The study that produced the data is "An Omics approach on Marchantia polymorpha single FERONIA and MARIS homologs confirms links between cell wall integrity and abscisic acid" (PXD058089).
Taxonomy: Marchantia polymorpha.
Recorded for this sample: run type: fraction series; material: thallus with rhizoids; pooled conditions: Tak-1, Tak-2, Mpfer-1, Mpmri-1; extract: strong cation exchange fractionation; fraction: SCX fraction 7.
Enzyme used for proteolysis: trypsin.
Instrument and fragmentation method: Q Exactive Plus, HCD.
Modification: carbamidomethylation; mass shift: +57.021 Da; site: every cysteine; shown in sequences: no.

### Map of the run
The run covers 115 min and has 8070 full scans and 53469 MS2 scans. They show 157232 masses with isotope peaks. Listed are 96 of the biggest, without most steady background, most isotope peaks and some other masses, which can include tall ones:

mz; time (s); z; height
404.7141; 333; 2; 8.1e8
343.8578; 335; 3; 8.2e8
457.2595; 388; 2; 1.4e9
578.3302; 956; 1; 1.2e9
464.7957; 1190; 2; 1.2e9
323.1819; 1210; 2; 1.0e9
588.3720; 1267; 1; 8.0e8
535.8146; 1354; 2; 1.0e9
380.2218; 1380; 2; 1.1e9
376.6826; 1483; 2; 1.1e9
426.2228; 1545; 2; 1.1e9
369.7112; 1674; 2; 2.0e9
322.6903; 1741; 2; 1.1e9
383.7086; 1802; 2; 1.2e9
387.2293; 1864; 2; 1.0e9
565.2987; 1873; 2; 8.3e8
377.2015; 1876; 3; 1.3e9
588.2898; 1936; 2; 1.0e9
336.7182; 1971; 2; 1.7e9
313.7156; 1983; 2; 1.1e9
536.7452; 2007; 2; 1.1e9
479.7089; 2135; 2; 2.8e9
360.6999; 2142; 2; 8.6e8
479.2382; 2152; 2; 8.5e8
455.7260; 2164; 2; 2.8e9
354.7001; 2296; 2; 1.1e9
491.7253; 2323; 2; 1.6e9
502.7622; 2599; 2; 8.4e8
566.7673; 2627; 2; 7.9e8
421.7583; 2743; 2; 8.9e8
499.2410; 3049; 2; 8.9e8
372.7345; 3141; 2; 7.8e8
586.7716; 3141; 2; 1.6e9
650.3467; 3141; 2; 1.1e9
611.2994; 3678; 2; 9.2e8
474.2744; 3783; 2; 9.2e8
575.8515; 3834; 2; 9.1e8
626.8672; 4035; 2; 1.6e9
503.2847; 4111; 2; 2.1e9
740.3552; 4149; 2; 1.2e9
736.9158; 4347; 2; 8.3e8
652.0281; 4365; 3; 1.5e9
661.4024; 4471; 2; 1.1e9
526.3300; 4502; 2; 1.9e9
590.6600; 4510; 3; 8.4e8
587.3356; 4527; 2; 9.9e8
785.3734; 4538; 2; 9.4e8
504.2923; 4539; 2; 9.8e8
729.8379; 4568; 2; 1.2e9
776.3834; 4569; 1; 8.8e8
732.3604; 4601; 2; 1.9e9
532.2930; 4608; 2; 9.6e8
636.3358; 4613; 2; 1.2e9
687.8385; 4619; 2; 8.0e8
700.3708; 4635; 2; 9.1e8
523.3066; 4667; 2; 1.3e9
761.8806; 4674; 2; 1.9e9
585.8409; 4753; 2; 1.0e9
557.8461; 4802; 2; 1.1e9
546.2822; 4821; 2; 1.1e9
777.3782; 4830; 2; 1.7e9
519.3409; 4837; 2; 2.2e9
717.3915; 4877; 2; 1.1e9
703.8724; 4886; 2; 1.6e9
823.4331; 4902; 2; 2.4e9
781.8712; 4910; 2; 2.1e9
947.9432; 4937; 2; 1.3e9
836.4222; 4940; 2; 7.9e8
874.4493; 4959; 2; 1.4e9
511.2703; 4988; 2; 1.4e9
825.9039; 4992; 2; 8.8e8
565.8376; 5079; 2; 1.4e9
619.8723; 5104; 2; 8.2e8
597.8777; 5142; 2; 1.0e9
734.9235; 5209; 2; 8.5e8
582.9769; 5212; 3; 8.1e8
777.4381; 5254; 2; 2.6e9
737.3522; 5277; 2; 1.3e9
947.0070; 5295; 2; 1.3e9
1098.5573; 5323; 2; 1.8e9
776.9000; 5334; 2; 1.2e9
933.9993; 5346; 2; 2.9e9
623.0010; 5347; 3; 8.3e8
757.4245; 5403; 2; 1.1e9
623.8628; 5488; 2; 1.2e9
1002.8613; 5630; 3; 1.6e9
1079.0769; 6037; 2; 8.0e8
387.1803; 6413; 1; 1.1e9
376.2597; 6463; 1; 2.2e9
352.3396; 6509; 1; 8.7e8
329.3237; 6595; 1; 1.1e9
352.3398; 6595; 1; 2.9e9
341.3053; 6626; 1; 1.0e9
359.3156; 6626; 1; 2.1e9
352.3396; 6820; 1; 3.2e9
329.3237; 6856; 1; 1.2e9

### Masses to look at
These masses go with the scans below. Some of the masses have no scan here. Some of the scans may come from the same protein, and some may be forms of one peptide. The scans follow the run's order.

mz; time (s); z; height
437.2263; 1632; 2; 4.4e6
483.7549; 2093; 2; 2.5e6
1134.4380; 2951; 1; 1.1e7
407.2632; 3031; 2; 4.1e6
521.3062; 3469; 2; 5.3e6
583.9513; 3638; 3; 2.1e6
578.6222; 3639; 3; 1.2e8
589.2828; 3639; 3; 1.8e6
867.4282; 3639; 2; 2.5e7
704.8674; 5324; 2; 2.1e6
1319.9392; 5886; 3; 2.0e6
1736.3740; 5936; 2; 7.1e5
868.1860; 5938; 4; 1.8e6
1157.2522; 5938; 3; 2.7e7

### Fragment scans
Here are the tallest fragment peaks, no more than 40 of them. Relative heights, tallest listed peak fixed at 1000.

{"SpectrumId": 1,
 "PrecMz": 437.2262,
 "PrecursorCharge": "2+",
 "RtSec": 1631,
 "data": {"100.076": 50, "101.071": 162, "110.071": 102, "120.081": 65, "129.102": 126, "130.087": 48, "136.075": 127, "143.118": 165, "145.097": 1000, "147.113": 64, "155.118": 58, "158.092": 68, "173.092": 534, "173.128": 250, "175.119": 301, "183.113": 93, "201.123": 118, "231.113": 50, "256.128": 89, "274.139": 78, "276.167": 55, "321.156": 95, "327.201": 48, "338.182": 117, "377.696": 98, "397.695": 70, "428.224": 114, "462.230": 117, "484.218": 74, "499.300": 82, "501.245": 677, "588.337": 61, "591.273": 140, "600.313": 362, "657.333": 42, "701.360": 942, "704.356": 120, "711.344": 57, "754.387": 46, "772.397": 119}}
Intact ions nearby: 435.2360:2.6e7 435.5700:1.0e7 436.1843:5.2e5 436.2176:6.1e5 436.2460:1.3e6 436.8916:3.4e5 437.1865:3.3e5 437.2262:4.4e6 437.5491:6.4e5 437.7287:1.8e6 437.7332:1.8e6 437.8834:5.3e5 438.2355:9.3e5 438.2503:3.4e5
Matches:
- TATVYYR, probability 0.99
Peaks accounted for:
| m/z | ion |
|---|---|
| 175.119 | y1 |
| 338.182 | y2 |
| 501.245 | y3 |
| 600.313 | y4 |
| 701.360 | y5 |
| 772.397 | y6 |
| 173.092 | b2 |
| 274.139 | b3 |
| 158.092 | y1-17 |
| 321.156 | y2-17 |
| 484.218 | y3-17 |
| 754.387 | y6-18 |
| 377.696 | y6-18^2+ |
| 256.128 | b3-18 |
| 145.097 | a2 |
| 428.224 | precursor-18^2+ |
| 173.128 | int. TV-28 |
| 183.113 | int. TV-18 |
| 201.123 | int. TV |
| 136.075 | Y immonium |

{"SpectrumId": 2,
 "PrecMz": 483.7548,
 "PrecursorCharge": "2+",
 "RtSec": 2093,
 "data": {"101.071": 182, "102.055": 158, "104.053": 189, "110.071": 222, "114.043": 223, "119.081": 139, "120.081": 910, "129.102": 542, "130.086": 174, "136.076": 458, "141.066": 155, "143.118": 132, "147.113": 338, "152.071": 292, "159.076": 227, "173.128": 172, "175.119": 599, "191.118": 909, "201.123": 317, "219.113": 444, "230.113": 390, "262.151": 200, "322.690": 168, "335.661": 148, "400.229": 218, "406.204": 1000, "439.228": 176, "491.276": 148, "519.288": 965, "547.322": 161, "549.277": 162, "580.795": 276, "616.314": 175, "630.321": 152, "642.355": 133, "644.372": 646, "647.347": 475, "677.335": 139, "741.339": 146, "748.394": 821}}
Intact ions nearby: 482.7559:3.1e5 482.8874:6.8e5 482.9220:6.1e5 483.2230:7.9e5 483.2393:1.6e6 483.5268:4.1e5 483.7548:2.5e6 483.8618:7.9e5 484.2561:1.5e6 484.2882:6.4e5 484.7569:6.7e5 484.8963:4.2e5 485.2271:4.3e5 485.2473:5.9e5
Matches:
- AFTQLGSSR, probability 0.99
Peaks accounted for:
| m/z | ion |
|---|---|
| 175.119 | y1 |
| 262.151 | y2 |
| 406.204 | y4 |
| 519.288 | y5 |
| 647.347 | y6 |
| 748.394 | y7 |
| 219.113 | b2 |
| 630.321 | y6-17 |
| 439.228 | y8-18^2+ |
| 191.118 | a2 |
| 230.113 | int. TQ |
| 101.071 | Q immonium |
| 120.081 | F immonium |

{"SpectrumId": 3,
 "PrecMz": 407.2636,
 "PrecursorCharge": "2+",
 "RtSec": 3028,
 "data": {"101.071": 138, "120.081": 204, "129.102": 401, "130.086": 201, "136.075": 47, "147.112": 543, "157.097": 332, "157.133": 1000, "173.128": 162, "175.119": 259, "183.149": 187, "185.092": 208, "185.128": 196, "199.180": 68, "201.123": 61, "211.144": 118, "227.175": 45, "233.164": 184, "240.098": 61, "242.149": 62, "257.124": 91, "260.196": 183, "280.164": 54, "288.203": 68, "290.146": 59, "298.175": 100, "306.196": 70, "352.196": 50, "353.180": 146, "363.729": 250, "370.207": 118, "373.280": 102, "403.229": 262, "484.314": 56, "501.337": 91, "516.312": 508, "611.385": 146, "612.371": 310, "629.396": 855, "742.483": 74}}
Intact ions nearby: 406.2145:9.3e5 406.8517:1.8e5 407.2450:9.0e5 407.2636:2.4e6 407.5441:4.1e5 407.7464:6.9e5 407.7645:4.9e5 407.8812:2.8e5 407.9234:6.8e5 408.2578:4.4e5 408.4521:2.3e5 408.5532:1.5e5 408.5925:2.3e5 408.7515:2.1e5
Matches:
- ALQQLLK, probability 0.99
Peaks accounted for:
| m/z | ion |
|---|---|
| 147.112 | y1 |
| 260.196 | y2 |
| 373.280 | y3 |
| 501.337 | y4 |
| 629.396 | y5 |
| 742.483 | y6 |
| 185.128 | b2 |
| 129.102 | y1-18 |
| 130.086 | y1-17 |
| 484.314 | y4-17 |
| 612.371 | y5-17 |
| 157.133 | a2 |
| 199.180 | int. LL-28 |
| 227.175 | int. LL |
| 242.149 | int. LQ |
| 257.124 | int. QQ |
| 370.207 | int. LQQ |
| 101.071 | Q immonium |

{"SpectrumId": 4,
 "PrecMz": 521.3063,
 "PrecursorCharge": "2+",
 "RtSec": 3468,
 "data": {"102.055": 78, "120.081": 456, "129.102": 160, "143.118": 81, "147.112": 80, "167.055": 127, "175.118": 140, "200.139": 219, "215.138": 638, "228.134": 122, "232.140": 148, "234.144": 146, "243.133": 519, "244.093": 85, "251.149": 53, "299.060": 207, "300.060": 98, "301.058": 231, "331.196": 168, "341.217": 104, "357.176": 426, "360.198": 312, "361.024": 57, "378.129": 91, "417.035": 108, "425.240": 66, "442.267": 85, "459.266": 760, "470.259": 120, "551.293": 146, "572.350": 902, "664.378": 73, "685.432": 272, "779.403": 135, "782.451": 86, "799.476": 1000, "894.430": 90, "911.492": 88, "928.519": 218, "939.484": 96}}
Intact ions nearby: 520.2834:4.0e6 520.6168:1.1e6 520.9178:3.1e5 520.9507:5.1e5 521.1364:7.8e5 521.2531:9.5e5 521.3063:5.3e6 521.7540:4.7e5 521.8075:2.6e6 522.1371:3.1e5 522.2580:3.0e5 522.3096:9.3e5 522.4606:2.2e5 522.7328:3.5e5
Matches:
- LENLLVQGR, probability 0.99
Peaks accounted for:
| m/z | ion |
|---|---|
| 175.118 | y1 |
| 232.140 | y2 |
| 360.198 | y3 |
| 459.266 | y4 |
| 572.350 | y5 |
| 685.432 | y6 |
| 799.476 | y7 |
| 928.519 | y8 |
| 243.133 | b2 |
| 357.176 | b3 |
| 470.259 | b4 |
| 782.451 | y7-17 |
| 911.492 | y8-17 |
| 215.138 | a2 |
| 442.267 | a4 |
| 200.139 | int. NL-28 |
| 228.134 | int. NL |
| 244.093 | int. EN |
| 341.217 | int. NLL |
| 102.055 | E immonium |

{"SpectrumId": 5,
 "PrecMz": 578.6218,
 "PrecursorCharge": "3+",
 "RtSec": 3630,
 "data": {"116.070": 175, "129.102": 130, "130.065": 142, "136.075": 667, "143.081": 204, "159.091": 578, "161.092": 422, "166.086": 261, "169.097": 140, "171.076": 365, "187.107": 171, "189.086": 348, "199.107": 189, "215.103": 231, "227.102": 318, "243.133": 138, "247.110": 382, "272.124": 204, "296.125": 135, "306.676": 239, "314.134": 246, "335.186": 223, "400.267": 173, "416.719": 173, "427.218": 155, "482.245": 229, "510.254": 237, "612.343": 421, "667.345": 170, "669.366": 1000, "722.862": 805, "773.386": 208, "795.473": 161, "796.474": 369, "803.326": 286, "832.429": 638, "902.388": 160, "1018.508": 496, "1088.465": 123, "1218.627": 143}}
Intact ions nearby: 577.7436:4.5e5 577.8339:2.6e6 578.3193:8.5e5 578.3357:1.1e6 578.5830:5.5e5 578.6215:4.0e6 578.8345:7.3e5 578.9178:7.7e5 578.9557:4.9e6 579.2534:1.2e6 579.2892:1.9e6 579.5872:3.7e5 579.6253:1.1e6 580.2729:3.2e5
Matches:
- TSTPESIWYGPDRPK, probability 0.99
Peaks accounted for:
| m/z | ion |
|---|---|
| 400.267 | y3 |
| 612.343 | y5 |
| 306.676 | y5^2+ |
| 669.366 | y6 |
| 335.186 | y6^2+ |
| 832.429 | y7 |
| 416.719 | y7^2+ |
| 1018.508 | y8 |
| 1218.627 | y10 |
| 722.862 | y12^2+ |
| 482.245 | y12^3+ |
| 773.386 | y13^2+ |
| 189.086 | b2 |
| 129.102 | y1-18 |
| 171.076 | b2-18 |
| 272.124 | b3-18 |
| 161.092 | a2 |
| 199.107 | int. TP |
| 227.102 | int. PE |
| 296.125 | int. PES-18 |
| 314.134 | int. PES |
| 427.218 | int. PESI |
| 136.075 | Y immonium |
| 159.091 | W immonium |

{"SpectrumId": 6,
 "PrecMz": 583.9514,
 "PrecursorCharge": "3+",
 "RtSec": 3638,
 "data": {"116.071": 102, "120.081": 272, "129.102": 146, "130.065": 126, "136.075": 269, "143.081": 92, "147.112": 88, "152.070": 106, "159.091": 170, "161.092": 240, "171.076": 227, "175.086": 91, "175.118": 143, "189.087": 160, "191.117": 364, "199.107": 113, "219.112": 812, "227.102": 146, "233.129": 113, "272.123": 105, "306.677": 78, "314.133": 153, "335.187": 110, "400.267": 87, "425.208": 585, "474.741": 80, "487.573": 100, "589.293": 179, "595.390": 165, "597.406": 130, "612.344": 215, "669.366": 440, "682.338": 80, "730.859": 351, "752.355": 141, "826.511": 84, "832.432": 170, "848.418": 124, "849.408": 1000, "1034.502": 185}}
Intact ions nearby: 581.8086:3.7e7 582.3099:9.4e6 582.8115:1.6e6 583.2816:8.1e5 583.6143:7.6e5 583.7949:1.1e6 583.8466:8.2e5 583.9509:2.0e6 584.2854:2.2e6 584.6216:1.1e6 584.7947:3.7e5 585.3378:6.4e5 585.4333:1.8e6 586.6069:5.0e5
Against scan 5, this peptide measures about 15.99 Da heavier. Shared peaks include that scan's b2, y3, y5, y5^2+, y6, y6^2+ and y7. Shifted by that mass, divided by the ion's charge: that scan's y8 to 1034.502, y12^2+ to 730.859, y12^3+ to 487.573.
Matches:
- TSTPESIW(ox)YGPDRPK, probability 0.75
Peaks accounted for:
| m/z | ion |
|---|---|
| 147.112 | y1 |
| 400.267 | y3 |
| 612.344 | y5 |
| 306.677 | y5^2+ |
| 669.366 | y6 |
| 335.187 | y6^2+ |
| 832.432 | y7 |
| 1034.502 | y8 |
| 682.338 | y11^2+ |
| 730.859 | y12^2+ |
| 487.573 | y12^3+ |
| 189.087 | b2 |
| 129.102 | y1-18 |
| 171.076 | b2-18 |
| 272.123 | b3-18 |
| 161.092 | a2 |
| 314.133 | int. PES |
| 136.075 | Y immonium |
| 159.091 | W immonium |

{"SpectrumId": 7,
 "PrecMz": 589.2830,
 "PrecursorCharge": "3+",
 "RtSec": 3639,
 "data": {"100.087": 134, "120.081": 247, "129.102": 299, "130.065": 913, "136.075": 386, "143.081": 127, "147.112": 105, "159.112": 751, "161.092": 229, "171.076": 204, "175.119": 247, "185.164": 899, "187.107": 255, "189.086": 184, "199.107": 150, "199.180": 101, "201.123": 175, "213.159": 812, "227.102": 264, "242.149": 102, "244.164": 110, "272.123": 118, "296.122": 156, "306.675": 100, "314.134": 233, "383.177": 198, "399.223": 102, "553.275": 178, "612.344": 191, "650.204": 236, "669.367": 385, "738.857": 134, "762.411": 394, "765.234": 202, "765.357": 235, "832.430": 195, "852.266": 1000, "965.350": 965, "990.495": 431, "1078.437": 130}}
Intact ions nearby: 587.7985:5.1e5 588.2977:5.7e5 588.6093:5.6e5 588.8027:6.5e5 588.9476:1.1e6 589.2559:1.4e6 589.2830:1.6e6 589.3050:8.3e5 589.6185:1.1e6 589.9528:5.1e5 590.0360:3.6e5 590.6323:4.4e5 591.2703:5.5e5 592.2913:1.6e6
Relative to scan 5, this peptide measures about 31.98 Da heavier. The peaks in common include that scan's b2, y5, y5^2+, y6 and y7. Moved by the same mass, divided by the ion's charge: scan 5's y12^2+ to 738.857.
Matches:
- TSTPESIW(diox)YGPDRPK, probability 0.85
Peaks accounted for:
| m/z | ion |
|---|---|
| 147.112 | y1 |
| 244.164 | y2 |
| 612.344 | y5 |
| 306.675 | y5^2+ |
| 669.367 | y6 |
| 832.430 | y7 |
| 738.857 | y12^2+ |
| 189.086 | b2 |
| 129.102 | y1-18 |
| 171.076 | b2-18 |
| 272.123 | b3-18 |
| 161.092 | a2 |
| 136.075 | Y immonium |

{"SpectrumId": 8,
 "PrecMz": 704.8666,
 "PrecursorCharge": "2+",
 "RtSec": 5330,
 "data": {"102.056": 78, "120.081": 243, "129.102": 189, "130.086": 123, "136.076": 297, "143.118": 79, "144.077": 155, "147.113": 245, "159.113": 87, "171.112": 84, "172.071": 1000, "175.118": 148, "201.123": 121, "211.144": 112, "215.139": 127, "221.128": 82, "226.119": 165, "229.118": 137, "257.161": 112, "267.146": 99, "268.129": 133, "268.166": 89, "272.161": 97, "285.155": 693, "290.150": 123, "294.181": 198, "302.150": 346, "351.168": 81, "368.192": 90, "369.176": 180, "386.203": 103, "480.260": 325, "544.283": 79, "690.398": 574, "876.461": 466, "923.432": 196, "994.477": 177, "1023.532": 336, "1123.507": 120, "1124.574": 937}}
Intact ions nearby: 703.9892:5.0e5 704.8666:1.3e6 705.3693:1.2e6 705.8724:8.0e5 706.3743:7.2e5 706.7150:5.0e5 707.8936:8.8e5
Matches:
- NGITFGEPIWFK, probability 0.99
Peaks accounted for:
| m/z | ion |
|---|---|
| 147.113 | y1 |
| 294.181 | y2 |
| 480.260 | y3 |
| 690.398 | y5 |
| 876.461 | y7 |
| 1023.532 | y8 |
| 1124.574 | y9 |
| 172.071 | b2 |
| 285.155 | b3 |
| 386.203 | b4 |
| 129.102 | y1-18 |
| 130.086 | y1-17 |
| 267.146 | b3-18 |
| 268.129 | b3-17 |
| 368.192 | b4-18 |
| 369.176 | b4-17 |
| 144.077 | a2 |
| 257.161 | a3 |
| 143.118 | int. GI-28 |
| 171.112 | int. GI |
| 211.144 | int. PI |
| 215.139 | int. IT |
| 272.161 | int. GIT |
| 102.056 | E immonium |
| 120.081 | F immonium |

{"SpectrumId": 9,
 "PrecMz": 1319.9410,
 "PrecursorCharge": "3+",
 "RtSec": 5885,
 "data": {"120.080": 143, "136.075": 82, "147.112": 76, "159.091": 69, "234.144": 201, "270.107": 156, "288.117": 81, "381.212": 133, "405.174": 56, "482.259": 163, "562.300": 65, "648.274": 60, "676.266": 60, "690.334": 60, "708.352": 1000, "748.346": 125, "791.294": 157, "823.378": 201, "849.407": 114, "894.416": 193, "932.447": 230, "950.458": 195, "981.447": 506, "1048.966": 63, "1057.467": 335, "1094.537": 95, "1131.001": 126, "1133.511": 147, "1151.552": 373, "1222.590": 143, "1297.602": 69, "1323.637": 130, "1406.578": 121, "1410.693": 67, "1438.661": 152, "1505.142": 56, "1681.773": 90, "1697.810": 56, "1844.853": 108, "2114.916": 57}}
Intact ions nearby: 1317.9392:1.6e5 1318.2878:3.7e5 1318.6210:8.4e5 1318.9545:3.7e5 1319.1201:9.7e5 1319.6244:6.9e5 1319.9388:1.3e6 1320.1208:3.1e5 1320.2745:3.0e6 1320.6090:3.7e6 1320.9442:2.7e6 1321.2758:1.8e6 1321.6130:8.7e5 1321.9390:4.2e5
Matches:
- FLGPFSEATPSYLTGEFPGDYGWDTAGLSADPETFSK, probability 0.99
Peaks accounted for:
| m/z | ion |
|---|---|
| 147.112 | y1 |
| 234.144 | y2 |
| 381.212 | y3 |
| 482.259 | y4 |
| 708.352 | y6 |
| 823.378 | y7 |
| 894.416 | y8 |
| 981.447 | y9 |
| 1094.537 | y10 |
| 1151.552 | y11 |
| 1222.590 | y12 |
| 1323.637 | y13 |
| 1438.661 | y14 |
| 1681.773 | y16 |
| 1057.467 | y20^2+ |
| 1131.001 | y21^2+ |
| 562.300 | b5 |
| 849.407 | b8 |
| 950.458 | b9 |
| 1297.602 | b12 |
| 1410.693 | b13 |
| 1697.810 | b16 |
| 1844.853 | b17 |
| 932.447 | b9-18 |
| 270.107 | int. PGD |
| 288.117 | int. SEA |
| 676.266 | int. PGDYGW |
| 120.080 | F immonium |
| 136.075 | Y immonium |
| 159.091 | W immonium |

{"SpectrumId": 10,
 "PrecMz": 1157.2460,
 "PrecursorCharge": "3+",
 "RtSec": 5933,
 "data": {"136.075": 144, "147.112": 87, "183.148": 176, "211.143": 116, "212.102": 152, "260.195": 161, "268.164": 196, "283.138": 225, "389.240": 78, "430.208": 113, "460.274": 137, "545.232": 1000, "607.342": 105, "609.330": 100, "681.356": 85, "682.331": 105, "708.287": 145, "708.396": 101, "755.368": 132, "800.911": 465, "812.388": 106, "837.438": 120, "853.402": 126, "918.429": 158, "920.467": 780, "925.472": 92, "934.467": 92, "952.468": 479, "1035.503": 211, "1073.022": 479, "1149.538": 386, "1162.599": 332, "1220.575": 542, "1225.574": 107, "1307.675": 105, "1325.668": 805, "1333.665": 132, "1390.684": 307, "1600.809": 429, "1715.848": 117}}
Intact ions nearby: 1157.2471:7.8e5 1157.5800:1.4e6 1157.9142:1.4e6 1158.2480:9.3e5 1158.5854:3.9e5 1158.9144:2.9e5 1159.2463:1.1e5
Matches:
- VGGGPLGADLDPIYPGGAFDPLGLANDPDTFAELK, probability 0.99
Peaks accounted for:
| m/z | ion |
|---|---|
| 147.112 | y1 |
| 260.195 | y2 |
| 389.240 | y3 |
| 460.274 | y4 |
| 607.342 | y5 |
| 708.396 | y6 |
| 920.467 | y8 |
| 1035.503 | y9 |
| 1149.538 | y10 |
| 1220.575 | y11 |
| 1333.665 | y12 |
| 1390.684 | y13 |
| 1600.809 | y15 |
| 800.911 | y15^2+ |
| 1715.848 | y16 |
| 1073.022 | y21^2+ |
| 609.330 | b8 |
| 837.438 | b10 |
| 952.468 | b11 |
| 1162.599 | b13 |
| 1325.668 | b14 |
| 934.467 | b11-18 |
| 183.148 | int. PL-28 |
| 211.143 | int. PL |
| 212.102 | int. GGP |
| 268.164 | int. GPL |
| 283.138 | int. PGGA |
| 430.208 | int. PGGAF |
| 545.232 | int. PGGAFD |
| 136.075 | Y immonium |

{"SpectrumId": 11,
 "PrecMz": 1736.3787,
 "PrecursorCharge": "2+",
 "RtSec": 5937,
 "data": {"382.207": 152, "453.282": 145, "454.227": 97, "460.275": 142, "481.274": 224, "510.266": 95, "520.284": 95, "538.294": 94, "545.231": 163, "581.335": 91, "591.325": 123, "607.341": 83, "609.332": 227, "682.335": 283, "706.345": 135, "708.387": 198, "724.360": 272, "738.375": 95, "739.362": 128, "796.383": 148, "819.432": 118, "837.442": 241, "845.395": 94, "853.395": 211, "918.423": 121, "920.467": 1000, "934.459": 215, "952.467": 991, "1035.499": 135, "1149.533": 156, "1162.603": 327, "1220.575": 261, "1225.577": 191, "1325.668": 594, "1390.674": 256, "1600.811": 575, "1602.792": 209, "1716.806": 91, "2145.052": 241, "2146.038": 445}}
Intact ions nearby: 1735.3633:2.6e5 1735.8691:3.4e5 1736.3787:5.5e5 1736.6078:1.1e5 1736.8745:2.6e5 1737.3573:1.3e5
Matches:
- VGGGPLGADLDPIYPGGAFDPLGLANDPDTFAELK selected as M+2, probability 0.90
Peaks accounted for:
| m/z | ion |
|---|---|
| 460.275 | y4 |
| 607.341 | y5 |
| 708.387 | y6 |
| 920.467 | y8 |
| 1035.499 | y9 |
| 1149.533 | y10 |
| 1220.575 | y11 |
| 1390.674 | y13 |
| 1600.811 | y15 |
| 2145.052 | y21 |
| 481.274 | b6 |
| 538.294 | b7 |
| 609.332 | b8 |
| 724.360 | b9 |
| 837.442 | b10 |
| 952.467 | b11 |
| 1162.603 | b13 |
| 1325.668 | b14 |
| 520.284 | b7-18 |
| 591.325 | b8-18 |
| 706.345 | b9-18 |
| 819.432 | b10-18 |
| 934.459 | b11-18 |
| 453.282 | a6 |
| 581.335 | a8 |
| 454.227 | int. PLGAD |
| 545.231 | int. PGGAFD |
| 2146.038 | y21 iso1 |

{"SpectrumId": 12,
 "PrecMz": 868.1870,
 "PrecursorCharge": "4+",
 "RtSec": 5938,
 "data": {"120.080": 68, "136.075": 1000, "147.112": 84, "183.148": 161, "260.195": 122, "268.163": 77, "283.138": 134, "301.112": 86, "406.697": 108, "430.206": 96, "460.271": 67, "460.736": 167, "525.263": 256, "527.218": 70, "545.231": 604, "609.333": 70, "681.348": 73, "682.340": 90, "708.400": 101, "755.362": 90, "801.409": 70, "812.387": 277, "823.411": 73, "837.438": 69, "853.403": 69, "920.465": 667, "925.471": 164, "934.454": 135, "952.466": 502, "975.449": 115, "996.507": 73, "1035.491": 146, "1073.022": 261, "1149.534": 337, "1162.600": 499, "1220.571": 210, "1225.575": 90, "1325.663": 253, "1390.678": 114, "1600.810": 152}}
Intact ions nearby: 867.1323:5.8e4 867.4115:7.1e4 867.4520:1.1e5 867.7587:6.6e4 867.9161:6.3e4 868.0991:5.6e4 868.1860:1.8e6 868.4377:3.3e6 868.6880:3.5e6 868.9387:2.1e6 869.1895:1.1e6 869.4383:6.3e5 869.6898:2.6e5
The same neutral mass as scan 10, at another charge and at about the same time. The peaks in common include scan 10's y4, y8, y9, y10, y11, y13, y15 and y21^2+.
Matches:
- VGGGPLGADLDPIYPGGAFDPLGLANDPDTFAELK, probability 0.90
Peaks accounted for:
| m/z | ion |
|---|---|
| 147.112 | y1 |
| 260.195 | y2 |
| 460.271 | y4 |
| 823.411 | y7 |
| 920.465 | y8 |
| 460.736 | y8^2+ |
| 1035.491 | y9 |
| 1149.534 | y10 |
| 1220.571 | y11 |
| 1390.678 | y13 |
| 1600.810 | y15 |
| 1073.022 | y21^2+ |
| 609.333 | b8 |
| 837.438 | b10 |
| 952.466 | b11 |
| 1162.600 | b13 |
| 1325.663 | b14 |
| 934.454 | b11-18 |
| 268.163 | int. GPL |
| 283.138 | int. PGGA |
| 301.112 | int. AND |
| 430.206 | int. PGGAF |
| 545.231 | int. PGGAFD |
| 120.080 | F immonium |
| 136.075 | Y immonium |

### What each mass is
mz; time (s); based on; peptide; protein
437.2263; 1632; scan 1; TATVYYR; Pectin acetylesterase (A0A176VIJ7)
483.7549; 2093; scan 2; AFTQLGSSR; Pectin acetylesterase (A0A176VIJ7)
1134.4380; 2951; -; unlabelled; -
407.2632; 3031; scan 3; ALQQLLK; Protein kinase domain-containing protein (A0A176VIR0)
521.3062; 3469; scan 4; LENLLVQGR; Protein kinase domain-containing protein (A0A176VIR0)
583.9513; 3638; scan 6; TSTPESIW(ox)YGPDRPK (uncertain); Chlorophyll a-b binding protein, chloroplastic (A0A176WMR9), if the peptide is right
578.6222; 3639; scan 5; TSTPESIWYGPDRPK; Chlorophyll a-b binding protein, chloroplastic (A0A176WMR9)
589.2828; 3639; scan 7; TSTPESIW(diox)YGPDRPK; Chlorophyll a-b binding protein, chloroplastic (A0A176WMR9)
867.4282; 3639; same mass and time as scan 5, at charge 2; TSTPESIWYGPDRPK; Chlorophyll a-b binding protein, chloroplastic (A0A176WMR9)
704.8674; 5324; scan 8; NGITFGEPIWFK; Chlorophyll a-b binding protein, chloroplastic (A0A176WMR9)
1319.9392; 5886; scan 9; FLGPFSEATPSYLTGEFPGDYGWDTAGLSADPETFSK; Chlorophyll a-b binding protein, chloroplastic (A0A176WMR9)
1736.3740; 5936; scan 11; VGGGPLGADLDPIYPGGAFDPLGLANDPDTFAELK selected as M+2; Chlorophyll a-b binding protein, chloroplastic (A0A176WMR9)
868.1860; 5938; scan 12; VGGGPLGADLDPIYPGGAFDPLGLANDPDTFAELK; Chlorophyll a-b binding protein, chloroplastic (A0A176WMR9)
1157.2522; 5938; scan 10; VGGGPLGADLDPIYPGGAFDPLGLANDPDTFAELK; Chlorophyll a-b binding protein, chloroplastic (A0A176WMR9)

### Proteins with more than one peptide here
- Scans 1 and 2: 2 peptides of Pectin acetylesterase (AXG93_704s1000, A0A176VIJ7). These scans cover residues 165-173 and 233-239 of its 495 residues.
- Scans 3 and 4: 2 peptides of Protein kinase domain-containing protein (AXG93_1847s1390, A0A176VIR0). These scans cover residues 611-619 and 753-759 of its 769 residues.
- Scans 5, 7, 8, 9, 10, 11 and 12: 4 peptides of Chlorophyll a-b binding protein, chloroplastic (AXG93_2886s1110, A0A176WMR9). These scans cover residues 44-95, 123-134 and 178-212 of its 267 residues. Scan 6 may belong here too.